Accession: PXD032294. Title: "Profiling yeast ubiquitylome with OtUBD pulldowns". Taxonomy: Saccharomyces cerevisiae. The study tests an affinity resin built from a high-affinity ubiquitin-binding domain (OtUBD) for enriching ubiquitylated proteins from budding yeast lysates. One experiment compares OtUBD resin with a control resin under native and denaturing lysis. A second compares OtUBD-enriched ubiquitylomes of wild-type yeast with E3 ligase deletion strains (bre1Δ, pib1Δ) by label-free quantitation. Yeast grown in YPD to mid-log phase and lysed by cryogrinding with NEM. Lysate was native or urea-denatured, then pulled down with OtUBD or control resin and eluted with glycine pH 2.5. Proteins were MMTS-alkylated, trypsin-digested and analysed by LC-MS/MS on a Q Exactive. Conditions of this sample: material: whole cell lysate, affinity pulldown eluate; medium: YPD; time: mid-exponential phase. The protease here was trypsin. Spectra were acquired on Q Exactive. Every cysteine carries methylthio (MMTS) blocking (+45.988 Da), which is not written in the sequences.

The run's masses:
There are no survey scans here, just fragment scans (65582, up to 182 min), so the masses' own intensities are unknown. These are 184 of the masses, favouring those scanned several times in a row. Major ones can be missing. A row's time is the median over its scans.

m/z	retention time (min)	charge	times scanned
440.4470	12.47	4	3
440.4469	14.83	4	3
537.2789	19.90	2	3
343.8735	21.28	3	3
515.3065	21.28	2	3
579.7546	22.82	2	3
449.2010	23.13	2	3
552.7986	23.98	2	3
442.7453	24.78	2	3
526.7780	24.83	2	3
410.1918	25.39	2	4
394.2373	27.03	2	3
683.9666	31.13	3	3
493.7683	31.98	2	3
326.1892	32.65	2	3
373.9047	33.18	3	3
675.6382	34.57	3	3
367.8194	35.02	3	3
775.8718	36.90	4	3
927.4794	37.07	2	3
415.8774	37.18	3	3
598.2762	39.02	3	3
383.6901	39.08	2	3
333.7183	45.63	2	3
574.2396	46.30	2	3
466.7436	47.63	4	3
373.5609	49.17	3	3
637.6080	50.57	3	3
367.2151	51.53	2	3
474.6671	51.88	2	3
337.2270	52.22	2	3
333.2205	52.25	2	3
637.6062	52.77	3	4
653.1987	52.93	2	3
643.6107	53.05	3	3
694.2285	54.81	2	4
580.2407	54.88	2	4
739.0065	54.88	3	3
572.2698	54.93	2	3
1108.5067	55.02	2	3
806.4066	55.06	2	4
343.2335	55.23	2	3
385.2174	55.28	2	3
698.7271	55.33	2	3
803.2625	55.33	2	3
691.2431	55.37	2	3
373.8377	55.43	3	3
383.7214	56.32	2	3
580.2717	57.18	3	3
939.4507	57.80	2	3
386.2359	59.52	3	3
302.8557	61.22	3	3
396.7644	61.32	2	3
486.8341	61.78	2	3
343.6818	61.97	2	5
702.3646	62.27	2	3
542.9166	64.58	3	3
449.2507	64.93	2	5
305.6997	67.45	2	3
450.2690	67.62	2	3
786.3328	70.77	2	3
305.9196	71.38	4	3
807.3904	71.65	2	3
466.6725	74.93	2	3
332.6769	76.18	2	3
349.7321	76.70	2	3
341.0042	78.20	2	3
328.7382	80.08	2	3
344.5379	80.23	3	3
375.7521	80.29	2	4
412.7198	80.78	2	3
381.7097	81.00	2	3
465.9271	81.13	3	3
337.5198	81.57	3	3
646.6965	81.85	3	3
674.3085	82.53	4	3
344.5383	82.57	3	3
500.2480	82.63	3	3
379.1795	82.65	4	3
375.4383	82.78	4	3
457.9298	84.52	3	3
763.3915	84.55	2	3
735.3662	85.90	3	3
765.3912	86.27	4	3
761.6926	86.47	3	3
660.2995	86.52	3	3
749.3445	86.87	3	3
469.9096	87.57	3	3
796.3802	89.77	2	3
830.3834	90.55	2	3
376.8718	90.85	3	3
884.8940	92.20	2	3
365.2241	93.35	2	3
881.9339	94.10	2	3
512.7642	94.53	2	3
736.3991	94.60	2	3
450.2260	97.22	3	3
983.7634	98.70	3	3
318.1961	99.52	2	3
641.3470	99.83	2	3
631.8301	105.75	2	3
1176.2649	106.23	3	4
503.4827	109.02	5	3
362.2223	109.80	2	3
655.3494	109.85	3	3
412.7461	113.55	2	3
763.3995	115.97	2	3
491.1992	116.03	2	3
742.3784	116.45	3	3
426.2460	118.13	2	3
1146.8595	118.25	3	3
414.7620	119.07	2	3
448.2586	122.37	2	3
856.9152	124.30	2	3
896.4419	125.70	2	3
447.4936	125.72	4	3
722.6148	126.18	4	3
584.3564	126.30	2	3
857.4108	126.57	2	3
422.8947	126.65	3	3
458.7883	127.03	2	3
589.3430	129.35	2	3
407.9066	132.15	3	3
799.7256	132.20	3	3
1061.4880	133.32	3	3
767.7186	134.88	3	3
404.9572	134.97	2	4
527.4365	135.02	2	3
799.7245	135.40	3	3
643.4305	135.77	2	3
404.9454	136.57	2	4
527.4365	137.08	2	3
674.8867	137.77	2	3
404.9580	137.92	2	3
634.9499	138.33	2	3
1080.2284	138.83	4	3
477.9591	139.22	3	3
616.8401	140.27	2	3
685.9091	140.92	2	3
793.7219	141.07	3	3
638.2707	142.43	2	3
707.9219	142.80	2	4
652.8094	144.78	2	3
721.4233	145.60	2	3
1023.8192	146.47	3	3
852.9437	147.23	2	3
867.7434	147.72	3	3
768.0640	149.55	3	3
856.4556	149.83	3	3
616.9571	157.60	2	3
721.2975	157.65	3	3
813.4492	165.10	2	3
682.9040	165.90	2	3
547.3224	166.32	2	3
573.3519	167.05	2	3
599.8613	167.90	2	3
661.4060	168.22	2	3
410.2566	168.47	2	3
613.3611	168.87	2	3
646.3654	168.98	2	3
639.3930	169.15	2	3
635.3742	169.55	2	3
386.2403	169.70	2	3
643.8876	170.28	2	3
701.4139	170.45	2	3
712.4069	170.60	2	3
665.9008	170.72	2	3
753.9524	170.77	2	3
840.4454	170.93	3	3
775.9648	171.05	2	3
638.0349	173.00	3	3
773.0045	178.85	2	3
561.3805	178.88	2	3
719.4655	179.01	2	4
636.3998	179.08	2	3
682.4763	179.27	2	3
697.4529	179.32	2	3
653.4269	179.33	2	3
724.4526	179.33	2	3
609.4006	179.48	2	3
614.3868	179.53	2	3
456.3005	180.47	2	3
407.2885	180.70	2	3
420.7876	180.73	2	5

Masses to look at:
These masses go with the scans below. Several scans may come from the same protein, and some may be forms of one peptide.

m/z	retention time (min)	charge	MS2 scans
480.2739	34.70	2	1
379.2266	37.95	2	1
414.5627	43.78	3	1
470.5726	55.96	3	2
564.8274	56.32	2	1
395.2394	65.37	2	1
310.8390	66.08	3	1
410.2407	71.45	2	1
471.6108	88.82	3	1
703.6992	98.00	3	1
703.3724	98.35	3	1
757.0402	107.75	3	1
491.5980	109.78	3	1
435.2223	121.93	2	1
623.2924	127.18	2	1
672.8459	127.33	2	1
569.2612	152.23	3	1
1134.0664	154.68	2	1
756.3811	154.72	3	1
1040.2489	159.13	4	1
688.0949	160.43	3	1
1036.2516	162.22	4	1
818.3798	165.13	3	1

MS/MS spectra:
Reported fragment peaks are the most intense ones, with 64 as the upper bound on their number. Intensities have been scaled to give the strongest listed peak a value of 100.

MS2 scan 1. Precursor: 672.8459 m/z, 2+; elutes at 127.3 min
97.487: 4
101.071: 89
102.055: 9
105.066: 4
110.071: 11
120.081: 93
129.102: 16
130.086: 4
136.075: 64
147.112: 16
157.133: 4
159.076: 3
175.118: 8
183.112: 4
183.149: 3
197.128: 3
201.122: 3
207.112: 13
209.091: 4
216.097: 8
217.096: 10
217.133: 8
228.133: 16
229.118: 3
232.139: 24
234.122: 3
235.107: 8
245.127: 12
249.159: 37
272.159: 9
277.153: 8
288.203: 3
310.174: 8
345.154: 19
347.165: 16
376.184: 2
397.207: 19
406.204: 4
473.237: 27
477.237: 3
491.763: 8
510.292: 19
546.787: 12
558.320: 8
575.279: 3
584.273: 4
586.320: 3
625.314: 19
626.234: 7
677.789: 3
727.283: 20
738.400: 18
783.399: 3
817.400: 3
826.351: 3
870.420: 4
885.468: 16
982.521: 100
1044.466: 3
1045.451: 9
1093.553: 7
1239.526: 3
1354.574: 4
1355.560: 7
Fragment assignments:
147.112  y1
310.174  y2
397.207  y3
510.292  y4
625.314  y5
738.400  y6
885.468  y7
982.521  y8
491.763  y8(2+)
235.107  b2
129.102  y1-H2O
130.086  y1-NH3
1093.553  y9-NH3
546.787  y9-H2O(2+)
217.096  b2-H2O
345.154  b3-H2O
207.112  a2
183.112  internal IS-H2O
201.122  internal IS
216.097  internal SQ
217.133  internal PF-CO
229.118  internal LD
245.127  internal PF
376.184  internal FLD
473.237  internal PFLD
586.320  internal PFLDI
101.071  Q immonium
120.081  F immonium
136.075  Y immonium
Match: FSQPFLDISYK
Certainty: 99%
From: E4 ubiquitin-protein ligase UFD2 (UFD2, P54860)

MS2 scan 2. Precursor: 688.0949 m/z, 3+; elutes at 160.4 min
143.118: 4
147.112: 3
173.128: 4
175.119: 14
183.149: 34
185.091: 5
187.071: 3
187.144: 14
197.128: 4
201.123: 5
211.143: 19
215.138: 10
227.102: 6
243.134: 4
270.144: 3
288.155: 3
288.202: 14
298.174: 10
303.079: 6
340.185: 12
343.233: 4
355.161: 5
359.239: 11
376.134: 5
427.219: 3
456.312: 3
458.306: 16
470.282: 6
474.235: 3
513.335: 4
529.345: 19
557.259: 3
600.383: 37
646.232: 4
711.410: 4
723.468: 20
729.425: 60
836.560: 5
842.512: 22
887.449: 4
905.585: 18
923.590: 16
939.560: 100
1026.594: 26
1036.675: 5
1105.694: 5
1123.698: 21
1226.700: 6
Fragment assignments:
175.119  y1
288.202  y2
359.239  y3
458.306  y4
529.345  y5
600.383  y6
729.425  y7
842.512  y8
939.560  y9
470.282  y9(2+)
1026.594  y10
1226.700  y12
343.233  b3
456.312  b4
513.335  b5
723.468  b7
836.560  b8
923.590  b9
1036.675  b10
1123.698  b11
711.410  y7-H2O
905.585  b9-H2O
1105.694  b11-H2O
173.128  internal LS-CO
183.149  internal PI-CO
185.091  internal SP
187.144  internal TI-CO
197.128  internal TI-H2O
201.123  internal LS
211.143  internal PI
215.138  internal TI
243.134  internal IE
270.144  internal SLS-H2O
288.155  internal SLS
298.174  internal LSP
340.185  internal PIE
427.219  internal SPIE
Match: KTILGPILSLSPIEAAVAIR
Certainty: 99%
From: E4 ubiquitin-protein ligase UFD2 (UFD2, P54860)

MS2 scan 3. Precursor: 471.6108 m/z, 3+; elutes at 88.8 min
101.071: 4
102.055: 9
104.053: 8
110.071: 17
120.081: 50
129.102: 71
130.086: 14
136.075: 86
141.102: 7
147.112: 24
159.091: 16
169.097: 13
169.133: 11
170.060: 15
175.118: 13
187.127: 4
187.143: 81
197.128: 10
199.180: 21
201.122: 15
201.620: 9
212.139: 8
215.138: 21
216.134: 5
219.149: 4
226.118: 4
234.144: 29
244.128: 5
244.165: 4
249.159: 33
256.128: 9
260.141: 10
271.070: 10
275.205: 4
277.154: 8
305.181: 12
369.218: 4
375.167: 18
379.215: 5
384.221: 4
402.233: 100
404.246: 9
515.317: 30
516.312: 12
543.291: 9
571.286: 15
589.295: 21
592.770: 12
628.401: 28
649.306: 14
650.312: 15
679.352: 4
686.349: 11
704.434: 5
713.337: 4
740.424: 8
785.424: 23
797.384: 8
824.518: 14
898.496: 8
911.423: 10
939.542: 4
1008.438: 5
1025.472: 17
Fragment assignments:
147.112  y1
234.144  y2
305.181  y3
402.233  y4
201.620  y4(2+)
515.317  y5
628.401  y6
824.518  y8
939.542  y9
215.138  b2
589.295  b5
686.349  b6
785.424  b7
898.496  b8
129.102  y1-H2O
130.086  y1-NH3
216.134  y2-H2O
384.221  y4-H2O
249.159  y5-H2O(2+)
404.246  y8-NH3(2+)
197.128  b2-H2O
571.286  b5-H2O
187.143  a2
141.102  internal PA-CO
169.097  internal PA
244.128  internal KD
256.128  internal PAS
260.141  internal MK
375.167  internal MKD
104.053  M immonium
Match: TIMKDPVILPASK
Certainty: 99%
From: E4 ubiquitin-protein ligase UFD2 (UFD2, P54860)

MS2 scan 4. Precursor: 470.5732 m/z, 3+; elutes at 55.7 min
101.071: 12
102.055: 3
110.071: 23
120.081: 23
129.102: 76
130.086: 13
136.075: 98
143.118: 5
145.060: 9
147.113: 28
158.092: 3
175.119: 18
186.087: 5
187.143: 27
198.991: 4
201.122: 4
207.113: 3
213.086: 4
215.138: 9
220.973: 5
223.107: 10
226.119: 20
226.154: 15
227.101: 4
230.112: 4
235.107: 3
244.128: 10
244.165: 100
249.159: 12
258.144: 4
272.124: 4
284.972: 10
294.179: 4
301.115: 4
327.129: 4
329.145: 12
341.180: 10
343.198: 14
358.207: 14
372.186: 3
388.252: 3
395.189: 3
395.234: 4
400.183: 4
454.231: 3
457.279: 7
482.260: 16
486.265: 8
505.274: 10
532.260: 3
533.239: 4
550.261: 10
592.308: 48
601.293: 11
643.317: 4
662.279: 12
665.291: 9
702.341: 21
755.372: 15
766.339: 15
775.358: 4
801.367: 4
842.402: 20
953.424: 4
Fragment assignments:
147.113  y1
244.165  y2
358.207  y3
505.274  y4
592.308  y5
755.372  y6
842.402  y7
343.198  b3
129.102  y1-H2O
130.086  y1-NH3
226.154  y2-H2O
341.180  y3-NH3
953.424  y8-NH3
801.367  b7-NH3
207.113  internal SF-CO
213.086  internal DP
226.119  internal PQ
235.107  internal SF
244.128  internal KD
101.071  Q immonium
120.081  F immonium
136.075  Y immonium
Match: VKDPQSYSFNPK
Certainty: 99%
From: E4 ubiquitin-protein ligase UFD2 (UFD2, P54860)

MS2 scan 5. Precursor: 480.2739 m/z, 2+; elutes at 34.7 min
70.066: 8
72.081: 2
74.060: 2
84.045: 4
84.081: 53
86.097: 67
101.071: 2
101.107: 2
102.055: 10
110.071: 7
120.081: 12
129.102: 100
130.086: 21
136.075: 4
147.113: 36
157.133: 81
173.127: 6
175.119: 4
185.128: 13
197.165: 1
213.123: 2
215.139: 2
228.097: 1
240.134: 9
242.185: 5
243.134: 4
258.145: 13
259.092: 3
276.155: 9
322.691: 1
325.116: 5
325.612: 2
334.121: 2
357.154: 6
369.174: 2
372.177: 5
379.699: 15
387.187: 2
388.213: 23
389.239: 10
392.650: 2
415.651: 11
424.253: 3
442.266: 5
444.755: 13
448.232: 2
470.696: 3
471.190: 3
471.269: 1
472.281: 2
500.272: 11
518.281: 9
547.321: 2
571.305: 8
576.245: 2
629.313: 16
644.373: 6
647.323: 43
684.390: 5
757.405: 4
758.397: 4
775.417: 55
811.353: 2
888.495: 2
Fragment assignments:
147.113  y1
276.155  y2
389.239  y3
518.281  y4
647.323  y5
775.417  y6
388.213  y6(2+)
888.495  y7
444.755  y7(2+)
185.128  b2
442.266  b4
571.305  b5
684.390  b6
129.102  y1-H2O
130.086  y1-NH3
258.145  y2-H2O
500.272  y4-H2O
629.313  y5-H2O
757.405  y6-H2O
758.397  y6-NH3
379.699  y6-NH3(2+)
424.253  b4-H2O
213.123  b4-NH3(2+)
157.133  a2
471.269  p-H2O(2+)
215.139  internal EI-CO
242.185  internal LK
243.134  internal EI
259.092  internal EE
369.174  internal KEE-H2O
372.177  internal EEI
387.187  internal KEE
84.045  E-H2O immonium
84.081  K-NH3 immonium
86.097  L/I immonium
101.107  K immonium
102.055  E immonium
Match: ALKEEIEK
Certainty: 99%
From: E4 ubiquitin-protein ligase UFD2 (UFD2, P54860)

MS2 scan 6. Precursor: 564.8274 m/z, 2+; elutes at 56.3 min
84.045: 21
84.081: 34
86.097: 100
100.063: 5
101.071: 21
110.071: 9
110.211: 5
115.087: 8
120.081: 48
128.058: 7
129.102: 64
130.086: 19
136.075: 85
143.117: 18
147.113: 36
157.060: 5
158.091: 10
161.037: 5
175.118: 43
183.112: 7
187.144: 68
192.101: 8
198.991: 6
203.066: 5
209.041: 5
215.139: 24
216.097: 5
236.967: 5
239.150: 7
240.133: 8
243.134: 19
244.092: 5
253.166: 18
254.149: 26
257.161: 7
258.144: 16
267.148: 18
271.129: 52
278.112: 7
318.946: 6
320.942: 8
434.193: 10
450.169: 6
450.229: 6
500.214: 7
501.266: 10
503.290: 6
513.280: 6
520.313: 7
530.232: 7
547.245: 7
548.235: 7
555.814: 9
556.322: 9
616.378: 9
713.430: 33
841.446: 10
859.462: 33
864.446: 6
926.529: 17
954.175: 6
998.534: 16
Fragment assignments:
175.118  y1
503.290  y4
616.378  y5
859.462  y7
513.280  b4
841.446  b7
158.091  y1-NH3
998.534  y8-NH3
253.166  b2-NH3
555.814  p-H2O(2+)
556.322  p-NH3(2+)
84.045  E-H2O immonium
86.097  L/I immonium
101.071  Q immonium
Match: IRNELSQLR
Certainty: 98%
From: Assembly factor CBP4 (CBP4, P37267)

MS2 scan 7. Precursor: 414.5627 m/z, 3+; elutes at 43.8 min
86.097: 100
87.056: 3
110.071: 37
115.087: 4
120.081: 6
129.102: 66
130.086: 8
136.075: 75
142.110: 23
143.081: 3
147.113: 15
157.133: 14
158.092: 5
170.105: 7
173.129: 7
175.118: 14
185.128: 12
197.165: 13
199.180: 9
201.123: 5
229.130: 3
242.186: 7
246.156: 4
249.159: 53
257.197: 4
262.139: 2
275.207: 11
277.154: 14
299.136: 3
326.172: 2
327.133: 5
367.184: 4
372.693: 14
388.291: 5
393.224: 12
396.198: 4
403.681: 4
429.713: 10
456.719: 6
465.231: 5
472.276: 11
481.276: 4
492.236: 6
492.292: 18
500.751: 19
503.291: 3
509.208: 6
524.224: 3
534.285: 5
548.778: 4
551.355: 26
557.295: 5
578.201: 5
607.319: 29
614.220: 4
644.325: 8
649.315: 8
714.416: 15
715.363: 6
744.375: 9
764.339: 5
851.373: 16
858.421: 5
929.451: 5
Fragment assignments:
175.118  y1
246.156  y2
393.224  y3
492.292  y4
607.319  y5
744.375  y6
372.693  y6(2+)
858.421  y7
429.713  y7(2+)
929.451  y8
465.231  y8(2+)
500.751  y9(2+)
557.295  y10(2+)
242.186  b2
534.285  b10(2+)
158.092  y1-NH3
229.130  y2-NH3
456.719  y8-NH3(2+)
492.236  y9-NH3(2+)
548.778  y10-NH3(2+)
481.276  b5-NH3
367.184  b7-NH3(2+)
115.087  internal AA-CO
143.081  internal AA
157.133  internal IA-CO
185.128  internal IA
86.097  L/I immonium
87.056  N immonium
110.071  H immonium
120.081  F immonium
Match: KIAANHDVFAR
Certainty: 99%
From: E4 ubiquitin-protein ligase UFD2 (UFD2, P54860)

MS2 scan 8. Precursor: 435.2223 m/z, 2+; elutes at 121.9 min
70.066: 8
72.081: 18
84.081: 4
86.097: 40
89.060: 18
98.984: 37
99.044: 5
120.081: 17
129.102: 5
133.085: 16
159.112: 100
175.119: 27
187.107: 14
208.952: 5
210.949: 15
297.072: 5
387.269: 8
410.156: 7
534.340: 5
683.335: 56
Fragment assignments:
175.119  y1
387.269  y3
534.340  y4
683.335  y5
187.107  b2
159.112  a2
297.072  internal CF
410.156  internal CFL
72.081  V immonium
86.097  L/I immonium
120.081  F immonium
Match: SVCFLVR
Certainty: 99%
From: 6-phosphogluconolactonase 4 (SOL4, P53315)

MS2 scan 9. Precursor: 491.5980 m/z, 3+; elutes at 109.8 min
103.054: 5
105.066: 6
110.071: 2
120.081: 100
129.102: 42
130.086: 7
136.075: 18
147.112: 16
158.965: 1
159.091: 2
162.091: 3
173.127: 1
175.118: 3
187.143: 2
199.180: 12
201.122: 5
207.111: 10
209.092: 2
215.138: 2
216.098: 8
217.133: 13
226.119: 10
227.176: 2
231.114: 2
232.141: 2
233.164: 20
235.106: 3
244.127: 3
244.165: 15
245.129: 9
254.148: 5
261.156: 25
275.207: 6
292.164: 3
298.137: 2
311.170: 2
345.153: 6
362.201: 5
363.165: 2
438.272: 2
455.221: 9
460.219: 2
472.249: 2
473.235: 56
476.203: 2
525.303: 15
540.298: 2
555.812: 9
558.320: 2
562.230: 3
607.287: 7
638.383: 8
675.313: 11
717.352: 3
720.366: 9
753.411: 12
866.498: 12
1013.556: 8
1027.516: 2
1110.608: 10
Relative to scan 1, this peptide measures about 128.09 Da heavier. The peaks in common include that scan's b2 and y1. Shifted by that mass: that scan's y2 to 438.272 (y3 here), y3 to 525.303 (y4 here), y4 to 638.383 (y5 here), y5 to 753.411 (y6 here), y6 to 866.498 (y7 here).
Fragment assignments:
147.112  y1
275.207  y2
438.272  y3
525.303  y4
638.383  y5
753.411  y6
866.498  y7
1013.556  y8
1110.608  y9
555.812  y9(2+)
235.106  b2
363.165  b3
460.219  b4
607.287  b5
720.366  b6
129.102  y1-H2O
130.086  y1-NH3
254.148  y4-H2O(2+)
345.153  b3-H2O
207.111  a2
173.127  internal IS-CO
201.122  internal IS
216.098  internal SQ
217.133  internal PF-CO
226.119  internal QP
233.164  internal FL-CO
245.129  internal PF
261.156  internal FL
292.164  internal YK
473.235  internal PFLD
120.081  F immonium
136.075  Y immonium
Match: FSQPFLDISYKK
Certainty: 99%
From: E4 ubiquitin-protein ligase UFD2 (UFD2, P54860)

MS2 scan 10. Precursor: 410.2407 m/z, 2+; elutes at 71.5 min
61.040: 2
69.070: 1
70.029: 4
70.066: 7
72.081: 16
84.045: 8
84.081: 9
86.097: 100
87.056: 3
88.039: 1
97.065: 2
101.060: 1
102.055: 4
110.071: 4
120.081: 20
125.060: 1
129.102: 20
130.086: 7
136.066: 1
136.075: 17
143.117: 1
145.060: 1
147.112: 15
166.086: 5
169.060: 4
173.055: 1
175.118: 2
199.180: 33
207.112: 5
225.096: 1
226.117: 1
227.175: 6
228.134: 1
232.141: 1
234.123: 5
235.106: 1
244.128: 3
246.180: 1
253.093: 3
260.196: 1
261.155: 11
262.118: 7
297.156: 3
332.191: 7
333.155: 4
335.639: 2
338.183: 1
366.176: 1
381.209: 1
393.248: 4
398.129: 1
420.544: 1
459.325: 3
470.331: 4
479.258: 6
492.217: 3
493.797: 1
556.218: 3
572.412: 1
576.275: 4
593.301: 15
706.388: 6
Fragment assignments:
147.112  y1
261.155  y2
332.191  y3
479.258  y4
593.301  y5
297.156  y5(2+)
706.388  y6
227.175  b2
129.102  y1-H2O
130.086  y1-NH3
244.128  y2-NH3
576.275  y5-NH3
199.180  a2
228.134  internal LN
234.123  internal NF-CO
262.118  internal NF
333.155  internal NFA
84.081  K-NH3 immonium
86.097  L/I immonium
87.056  N immonium
120.081  F immonium
Match: LLNFANK
Certainty: 99%
From: E4 ubiquitin-protein ligase UFD2 (UFD2, P54860)

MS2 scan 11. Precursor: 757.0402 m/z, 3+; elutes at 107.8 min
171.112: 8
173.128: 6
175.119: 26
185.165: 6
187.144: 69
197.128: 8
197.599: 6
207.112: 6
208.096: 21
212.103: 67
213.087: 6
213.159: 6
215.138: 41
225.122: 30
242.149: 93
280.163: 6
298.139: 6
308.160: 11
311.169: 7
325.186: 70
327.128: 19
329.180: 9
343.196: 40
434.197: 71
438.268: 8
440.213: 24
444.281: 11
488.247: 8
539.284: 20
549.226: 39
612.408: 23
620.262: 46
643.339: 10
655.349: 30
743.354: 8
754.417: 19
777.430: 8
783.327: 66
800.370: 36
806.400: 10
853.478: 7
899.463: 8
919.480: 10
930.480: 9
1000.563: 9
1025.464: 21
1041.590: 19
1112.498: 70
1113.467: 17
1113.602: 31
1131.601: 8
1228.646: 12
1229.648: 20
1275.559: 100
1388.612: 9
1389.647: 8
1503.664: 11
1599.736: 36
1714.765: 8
Fragment assignments:
175.119  y1
434.197  y4
549.226  y5
620.262  y6
783.327  y7
1025.464  y8
1112.498  y9
1275.559  y10
1599.736  y13
800.370  y13(2+)
1714.765  y14
242.149  b2
343.196  b3
225.122  b2-NH3
325.186  b3-H2O
438.268  b4-H2O
185.165  internal IV-CO
187.144  internal TI-CO
197.128  internal TI-H2O
212.103  internal PN
213.087  internal DP
213.159  internal IV
215.138  internal TI
327.128  internal DPN
440.213  internal DPNI
488.247  internal PNIY
Match: LQTIVDPNIYSK(+114.04)YADGSDR
Certainty: 90%
From: Ribosome biogenesis protein ERB1 (ERB1, Q04660)

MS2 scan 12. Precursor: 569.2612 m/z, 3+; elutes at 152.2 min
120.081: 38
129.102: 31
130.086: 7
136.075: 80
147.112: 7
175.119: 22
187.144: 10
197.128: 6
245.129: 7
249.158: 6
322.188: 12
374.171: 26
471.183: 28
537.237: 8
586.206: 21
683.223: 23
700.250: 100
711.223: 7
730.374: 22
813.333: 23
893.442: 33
Fragment assignments:
175.119  y1
322.188  y2
471.183  y3
586.206  y4
700.250  y5
813.333  y6
730.374  b6
893.442  b7
683.223  y5-NH3
245.129  internal PF
374.171  internal PFE
537.237  internal PFEY
120.081  F immonium
136.075  Y immonium
Match: LDKPFEYLNDCFR
Certainty: 99%
From: E4 ubiquitin-protein ligase UFD2 (UFD2, P54860)

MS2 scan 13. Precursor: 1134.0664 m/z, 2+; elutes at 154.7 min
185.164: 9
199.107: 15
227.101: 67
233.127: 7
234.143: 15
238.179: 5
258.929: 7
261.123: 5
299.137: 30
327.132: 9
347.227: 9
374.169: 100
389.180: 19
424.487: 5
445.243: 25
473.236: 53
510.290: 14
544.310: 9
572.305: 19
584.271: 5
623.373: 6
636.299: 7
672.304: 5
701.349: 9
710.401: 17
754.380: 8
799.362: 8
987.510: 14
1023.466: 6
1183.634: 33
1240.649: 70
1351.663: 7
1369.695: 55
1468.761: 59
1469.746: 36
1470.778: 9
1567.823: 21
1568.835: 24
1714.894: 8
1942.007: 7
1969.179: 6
Fragment assignments:
234.143  y2
347.227  y3
510.290  y4
623.373  y5
710.401  y6
987.510  y8
1183.634  y10
1240.649  y11
1369.695  y12
1468.761  y13
1567.823  y14
1714.894  y15
327.132  b2
799.362  b6
299.137  a2
199.107  internal PE-CO
227.101  internal PE
233.127  internal YP-CO
261.123  internal YP
374.169  internal PEF
473.236  internal PEFV
572.305  internal PEFVV
701.349  internal PEFVVE
1568.835  y14+i
Match: YYPEFVVEGPVNYSLYISK
Certainty: 99%
From: E4 ubiquitin-protein ligase UFD2 (UFD2, P54860)

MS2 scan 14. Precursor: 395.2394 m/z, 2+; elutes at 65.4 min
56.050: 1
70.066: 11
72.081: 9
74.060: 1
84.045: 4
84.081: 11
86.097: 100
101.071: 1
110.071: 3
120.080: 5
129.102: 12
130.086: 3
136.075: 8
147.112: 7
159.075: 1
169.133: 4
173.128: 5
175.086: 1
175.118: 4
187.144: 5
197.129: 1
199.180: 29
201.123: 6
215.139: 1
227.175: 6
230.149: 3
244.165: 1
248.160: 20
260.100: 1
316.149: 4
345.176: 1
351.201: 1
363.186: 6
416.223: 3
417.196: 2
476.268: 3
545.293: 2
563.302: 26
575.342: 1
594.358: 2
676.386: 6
Fragment assignments:
147.112  y1
248.160  y2
363.186  y3
476.268  y4
563.302  y5
676.386  y6
227.175  b2
129.102  y1-H2O
130.086  y1-NH3
230.149  y2-H2O
345.176  y3-H2O
545.293  y5-H2O
199.180  a2
173.128  internal LS-CO
201.123  internal LS
316.149  internal SID
417.196  internal SIDT
74.060  T immonium
84.081  K-NH3 immonium
86.097  L/I immonium
Match: LLSIDTK
Certainty: 99%
From: Transaminated amino acid decarboxylase (ARO10, Q06408)

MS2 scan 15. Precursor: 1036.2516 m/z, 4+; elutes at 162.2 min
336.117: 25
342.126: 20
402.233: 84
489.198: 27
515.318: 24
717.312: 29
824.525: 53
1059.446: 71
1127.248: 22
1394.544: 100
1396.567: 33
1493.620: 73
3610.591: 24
Fragment assignments:
402.233  y4
515.318  y5
824.525  y8
1059.446  b9
1394.544  b12
1493.620  b13
3610.591  b31-NH3
336.117  internal YGD
342.126  internal PDE
489.198  internal PDEF
717.312  internal PDEFLD
Match: KADEEEDLEYGDVPDEFLDPLMYTIM(+15.99)KDPVILPASK
Certainty: 30%
Other possibilities: KADEEEDLEYGDVPDEFLDPLM(+15.99)YTIMKDPVILPASK (prob. 30%)
From: E4 ubiquitin-protein ligase UFD2 (UFD2, P54860), if the peptide is right

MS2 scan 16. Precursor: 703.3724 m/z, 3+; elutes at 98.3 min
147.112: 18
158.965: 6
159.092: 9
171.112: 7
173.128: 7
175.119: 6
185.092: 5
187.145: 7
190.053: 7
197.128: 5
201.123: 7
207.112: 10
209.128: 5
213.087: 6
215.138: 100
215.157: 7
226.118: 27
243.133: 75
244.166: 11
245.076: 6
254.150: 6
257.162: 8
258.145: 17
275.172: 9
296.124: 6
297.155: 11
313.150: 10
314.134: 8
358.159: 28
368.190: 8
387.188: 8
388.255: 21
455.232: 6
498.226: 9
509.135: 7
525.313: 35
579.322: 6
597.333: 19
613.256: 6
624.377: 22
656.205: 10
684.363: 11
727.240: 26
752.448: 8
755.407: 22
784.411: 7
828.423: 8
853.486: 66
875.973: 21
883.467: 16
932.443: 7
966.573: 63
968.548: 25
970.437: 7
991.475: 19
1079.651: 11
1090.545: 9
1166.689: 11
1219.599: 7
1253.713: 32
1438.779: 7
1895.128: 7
Fragment assignments:
147.112  y1
275.172  y2
388.255  y3
525.313  y4
624.377  y5
752.448  y6
853.486  y7
966.573  y8
1079.651  y9
1166.689  y10
1253.713  y11
1438.779  y13
875.973  y16(2+)
243.133  b2
358.159  b3
257.162  y2-H2O
258.145  y2-NH3
215.138  a2
173.128  internal SI-CO
185.092  internal DP-CO
201.123  internal SI
213.087  internal DP
245.076  internal ED
296.124  internal DPT-H2O
313.150  internal PTN
314.134  internal DPT
498.226  internal PTNGQ
Match: LEDPTNGQSSIITQVHLQK
Certainty: 99%
From: Transaminated amino acid decarboxylase (ARO10, Q06408)

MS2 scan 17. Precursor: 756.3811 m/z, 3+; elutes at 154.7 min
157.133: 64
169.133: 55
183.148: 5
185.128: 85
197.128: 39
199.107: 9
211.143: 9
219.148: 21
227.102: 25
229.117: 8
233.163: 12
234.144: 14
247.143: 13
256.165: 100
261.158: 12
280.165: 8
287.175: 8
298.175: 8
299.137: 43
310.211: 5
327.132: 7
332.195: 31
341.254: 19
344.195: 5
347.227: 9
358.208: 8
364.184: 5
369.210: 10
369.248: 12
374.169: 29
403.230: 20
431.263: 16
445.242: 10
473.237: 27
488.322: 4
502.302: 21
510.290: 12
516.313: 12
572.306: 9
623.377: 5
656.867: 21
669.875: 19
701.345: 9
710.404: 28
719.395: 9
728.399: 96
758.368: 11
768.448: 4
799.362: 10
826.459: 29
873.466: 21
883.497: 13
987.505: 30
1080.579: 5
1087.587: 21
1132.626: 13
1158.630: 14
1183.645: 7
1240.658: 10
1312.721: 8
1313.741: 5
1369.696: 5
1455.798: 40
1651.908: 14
The same neutral mass as scan 13, at another charge and at about the same time. Shared peaks include scan 13's y2, y3, y4, y5, y6, y8, y11 and y12.
Fragment assignments:
234.144  y2
347.227  y3
510.290  y4
623.377  y5
710.404  y6
873.466  y7
987.505  y8
1240.658  y11
1369.696  y12
327.132  b2
799.362  b6
299.137  a2
Match: YYPEFVVEGPVNYSLYISK
Certainty: 99%
From: E4 ubiquitin-protein ligase UFD2 (UFD2, P54860)

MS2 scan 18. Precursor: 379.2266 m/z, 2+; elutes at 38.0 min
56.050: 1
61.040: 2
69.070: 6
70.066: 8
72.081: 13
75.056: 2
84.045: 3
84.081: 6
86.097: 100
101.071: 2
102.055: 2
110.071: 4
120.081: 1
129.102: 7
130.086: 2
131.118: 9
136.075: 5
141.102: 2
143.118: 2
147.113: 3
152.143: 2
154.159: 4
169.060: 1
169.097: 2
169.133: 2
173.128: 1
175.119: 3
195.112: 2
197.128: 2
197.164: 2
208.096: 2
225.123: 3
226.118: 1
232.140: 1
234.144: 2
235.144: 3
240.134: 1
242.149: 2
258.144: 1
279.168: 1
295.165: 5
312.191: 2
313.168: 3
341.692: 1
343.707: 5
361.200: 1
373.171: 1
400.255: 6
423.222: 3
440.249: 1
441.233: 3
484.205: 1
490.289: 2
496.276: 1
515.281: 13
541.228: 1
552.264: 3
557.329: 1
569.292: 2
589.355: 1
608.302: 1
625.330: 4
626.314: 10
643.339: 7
Fragment assignments:
147.113  y1
490.289  y4
589.355  y5
343.707  y6(2+)
169.097  b2
129.102  y1-H2O
130.086  y1-NH3
258.144  y2-H2O
141.102  a2
169.133  internal PV-CO
197.128  internal PV
70.066  P immonium
72.081  V immonium
84.045  E-H2O immonium
84.081  K-NH3 immonium
86.097  L/I immonium
102.055  E immonium
Match: APVTIEK
Certainty: 90%
From: Transaminated amino acid decarboxylase (ARO10, Q06408)

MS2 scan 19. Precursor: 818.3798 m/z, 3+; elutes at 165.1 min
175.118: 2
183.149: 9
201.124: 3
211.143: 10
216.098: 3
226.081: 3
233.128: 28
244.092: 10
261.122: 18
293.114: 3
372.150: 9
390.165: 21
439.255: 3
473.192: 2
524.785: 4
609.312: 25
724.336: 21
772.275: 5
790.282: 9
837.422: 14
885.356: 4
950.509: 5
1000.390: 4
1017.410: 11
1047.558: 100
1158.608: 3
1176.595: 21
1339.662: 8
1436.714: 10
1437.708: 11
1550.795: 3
Fragment assignments:
175.118  y1
609.312  y4
724.336  y5
837.422  y6
950.509  y7
1047.558  y8
1176.595  y9
1339.662  y10
1436.714  y11
244.092  b2
372.150  b3
473.192  b4
790.282  b7
1017.410  b9
226.081  b2-H2O
772.275  b7-H2O
885.356  b8-H2O
1000.390  b9-NH3
216.098  a2
183.149  internal PL-CO
201.124  internal SI
211.143  internal PL
233.128  internal PY-CO
261.122  internal PY
293.114  internal YE
390.165  internal PYE
439.255  internal PLID
1437.708  y11+i
Match: NEQTDDSINPYEPLIDWFTR
Certainty: 99%
From: Ribosome biogenesis protein ERB1 (ERB1, Q04660)

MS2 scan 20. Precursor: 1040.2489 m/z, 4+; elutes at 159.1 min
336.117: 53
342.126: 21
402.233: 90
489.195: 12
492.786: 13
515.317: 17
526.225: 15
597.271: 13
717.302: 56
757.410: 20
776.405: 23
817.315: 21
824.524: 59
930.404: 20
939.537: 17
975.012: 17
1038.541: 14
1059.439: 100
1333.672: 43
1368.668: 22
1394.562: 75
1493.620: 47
Against scan 3, the neutral mass is about 2745.16 Da heavier. Recurring here: that scan's y4, y5, y8 and y9.
Fragment assignments:
402.233  y4
515.317  y5
824.524  y8
939.537  y9
975.012  y17(2+)
817.315  b7
930.404  b8
1059.439  b9
1394.562  b12
1493.620  b13
336.117  internal YGD
342.126  internal PDE
489.195  internal PDEF
717.302  internal PDEFLD
Match: KADEEEDLEYGDVPDEFLDPLM(+15.99)YTIM(+15.99)KDPVILPASK
Certainty: 90%
From: E4 ubiquitin-protein ligase UFD2 (UFD2, P54860)

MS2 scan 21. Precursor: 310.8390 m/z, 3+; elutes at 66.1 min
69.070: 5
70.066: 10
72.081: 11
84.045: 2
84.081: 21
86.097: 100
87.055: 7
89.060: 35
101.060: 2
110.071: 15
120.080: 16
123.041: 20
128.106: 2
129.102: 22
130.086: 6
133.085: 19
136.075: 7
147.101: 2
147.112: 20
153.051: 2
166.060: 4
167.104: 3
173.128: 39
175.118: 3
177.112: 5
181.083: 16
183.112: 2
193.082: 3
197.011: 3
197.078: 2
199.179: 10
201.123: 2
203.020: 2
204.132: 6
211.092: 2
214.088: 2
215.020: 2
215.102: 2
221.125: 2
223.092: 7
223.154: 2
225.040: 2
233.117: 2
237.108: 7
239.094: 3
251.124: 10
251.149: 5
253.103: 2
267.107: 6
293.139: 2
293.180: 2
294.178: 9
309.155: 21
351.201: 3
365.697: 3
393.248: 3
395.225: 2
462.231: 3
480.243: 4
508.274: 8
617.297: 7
Fragment assignments:
147.112  y1
204.132  y2
351.201  y3
480.243  y4
617.297  y5
309.155  y5(2+)
365.697  y6(2+)
201.123  b2
129.102  y1-H2O
130.086  y1-NH3
462.231  y4-H2O
183.112  b2-H2O
173.128  a2
223.154  internal IH-CO
251.149  internal IH
267.107  internal HE
84.045  E-H2O immonium
84.081  K-NH3 immonium
86.097  L/I immonium
110.071  H immonium
120.080  F immonium
Match: SLIHEFGK
Certainty: 99%
From: 6-phosphogluconolactonase 4 (SOL4, P53315)

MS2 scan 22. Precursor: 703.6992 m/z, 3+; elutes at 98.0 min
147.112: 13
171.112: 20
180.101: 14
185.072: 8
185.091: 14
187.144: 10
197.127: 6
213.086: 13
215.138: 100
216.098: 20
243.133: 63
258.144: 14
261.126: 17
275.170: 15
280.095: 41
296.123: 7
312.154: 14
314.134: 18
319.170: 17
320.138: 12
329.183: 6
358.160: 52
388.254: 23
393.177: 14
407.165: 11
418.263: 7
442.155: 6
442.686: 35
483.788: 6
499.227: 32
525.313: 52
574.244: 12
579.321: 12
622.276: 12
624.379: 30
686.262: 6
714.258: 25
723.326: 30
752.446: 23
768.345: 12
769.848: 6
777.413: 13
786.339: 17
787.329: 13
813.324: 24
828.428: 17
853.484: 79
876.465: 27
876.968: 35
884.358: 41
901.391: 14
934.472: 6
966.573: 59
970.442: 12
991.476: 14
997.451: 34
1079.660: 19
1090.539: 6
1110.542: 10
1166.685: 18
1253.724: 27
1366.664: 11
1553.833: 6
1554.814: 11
Relative to scan 16, the neutral mass is about 0.98 Da heavier. Shared peaks include scan 16's y4, y5, y6, y7, y8, y9, y10 and y11. Moved by the same mass, divided by the ion's charge: that scan's y16(2+) to 876.465.
Fragment assignments:
147.112  y1
275.170  y2
388.254  y3
525.313  y4
624.379  y5
752.446  y6
853.484  y7
966.573  y8
483.788  y8(2+)
1079.660  y9
1166.685  y10
1253.724  y11
1553.833  y14
777.413  y14(2+)
876.465  y16(2+)
243.133  b2
358.160  b3
258.144  y2-NH3
215.138  a2
185.091  internal DP-CO
213.086  internal DP
216.098  internal QS
296.123  internal DPT-H2O
314.134  internal DPT
329.183  internal TQV
876.968  y16(2+)+i
Match: LEDPTN(+0.98)GQSSIITQVHLQK
Certainty: 90%
Other possibilities: LEDPTNGQ(+0.98)SSIITQVHLQK (prob. 5%)
From: Transaminated amino acid decarboxylase (ARO10, Q06408)

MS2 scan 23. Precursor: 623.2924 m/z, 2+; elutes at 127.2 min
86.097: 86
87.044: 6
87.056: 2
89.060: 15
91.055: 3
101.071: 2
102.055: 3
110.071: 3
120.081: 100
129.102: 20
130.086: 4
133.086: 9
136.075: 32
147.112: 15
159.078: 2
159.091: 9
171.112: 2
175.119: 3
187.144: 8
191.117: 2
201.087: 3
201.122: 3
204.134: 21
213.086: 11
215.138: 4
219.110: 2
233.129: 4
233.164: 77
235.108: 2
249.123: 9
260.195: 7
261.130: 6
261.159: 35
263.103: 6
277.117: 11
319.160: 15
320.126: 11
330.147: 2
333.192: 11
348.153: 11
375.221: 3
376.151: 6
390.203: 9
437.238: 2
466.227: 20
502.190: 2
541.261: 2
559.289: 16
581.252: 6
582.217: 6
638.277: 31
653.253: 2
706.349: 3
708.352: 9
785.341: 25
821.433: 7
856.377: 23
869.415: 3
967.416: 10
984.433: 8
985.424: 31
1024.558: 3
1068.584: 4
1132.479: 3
Fragment assignments:
147.112  y1
204.134  y2
319.160  y3
466.227  y4
581.252  y5
638.277  y6
785.341  y7
856.377  y8
985.424  y9
1132.479  y10
261.159  b2
390.203  b3
129.102  y1-H2O
130.086  y1-NH3
967.416  y9-H2O
233.164  a2
191.117  internal AF-CO
201.087  internal EA
219.110  internal AF
235.108  internal DF-CO
249.123  internal FE-CO
263.103  internal DF
277.117  internal FE
320.126  internal FGD
348.153  internal FEA
86.097  L/I immonium
102.055  E immonium
120.081  F immonium
Match: LFEAFGDFDGK
Certainty: 99%
From: Transaminated amino acid decarboxylase (ARO10, Q06408)

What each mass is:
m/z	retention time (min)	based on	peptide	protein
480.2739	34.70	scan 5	ALKEEIEK	UFD2
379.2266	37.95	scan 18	APVTIEK	ARO10
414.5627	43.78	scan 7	KIAANHDVFAR	UFD2
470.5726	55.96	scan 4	VKDPQSYSFNPK	UFD2
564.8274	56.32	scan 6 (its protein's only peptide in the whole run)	IRNELSQLR	CBP4 (rests on one peptide)
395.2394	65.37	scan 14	LLSIDTK	ARO10
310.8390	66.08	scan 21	SLIHEFGK	SOL4
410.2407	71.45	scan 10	LLNFANK	UFD2
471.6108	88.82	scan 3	TIMKDPVILPASK	UFD2
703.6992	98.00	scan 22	LEDPTN(+0.98)GQSSIITQVHLQK (site uncertain)	ARO10
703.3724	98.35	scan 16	LEDPTNGQSSIITQVHLQK	ARO10
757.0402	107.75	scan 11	LQTIVDPNIYSK(+114.04)YADGSDR	ERB1
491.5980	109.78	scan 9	FSQPFLDISYKK	UFD2
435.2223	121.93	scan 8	SVCFLVR	SOL4
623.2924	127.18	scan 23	LFEAFGDFDGK	ARO10
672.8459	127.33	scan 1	FSQPFLDISYK	UFD2
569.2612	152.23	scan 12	LDKPFEYLNDCFR	UFD2
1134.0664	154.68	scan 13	YYPEFVVEGPVNYSLYISK	UFD2
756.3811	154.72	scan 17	YYPEFVVEGPVNYSLYISK	UFD2
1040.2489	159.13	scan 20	KADEEEDLEYGDVPDEFLDPLM(+15.99)YTIM(+15.99)KDPVILPASK	UFD2
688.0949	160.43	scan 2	KTILGPILSLSPIEAAVAIR	UFD2
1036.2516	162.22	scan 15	KADEEEDLEYGDVPDEFLDPLMYTIM(+15.99)KDPVILPASK (only a guess)	UFD2, if the peptide is right
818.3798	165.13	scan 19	NEQTDDSINPYEPLIDWFTR	ERB1

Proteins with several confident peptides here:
- Scans 1, 2, 3, 4, 5, 7, 9, 10, 12, 13, 17 and 20: 11 peptides of E4 ubiquitin-protein ligase UFD2 (UFD2, P54860). These scans cover residues 53-65, 214-233, 322-333, 413-420, 423-433, 525-543, 789-800, 857-863 and 869-904 of its 961 residues. Scan 15 may belong here too.
- Scans 8 and 21: 2 peptides of 6-phosphogluconolactonase 4 (SOL4, P53315). These scans cover residues 12-19 and 201-207 of its 255 residues.
- Scans 11 and 19: 2 peptides of Ribosome biogenesis protein ERB1 (ERB1, Q04660). These scans cover residues 116-134 and 230-249 of its 807 residues.
- Scans 14, 16, 18, 22 and 23: 4 peptides of Transaminated amino acid decarboxylase (ARO10, Q06408). These scans cover residues 2-8, 35-41, 410-428 and 566-576 of its 635 residues.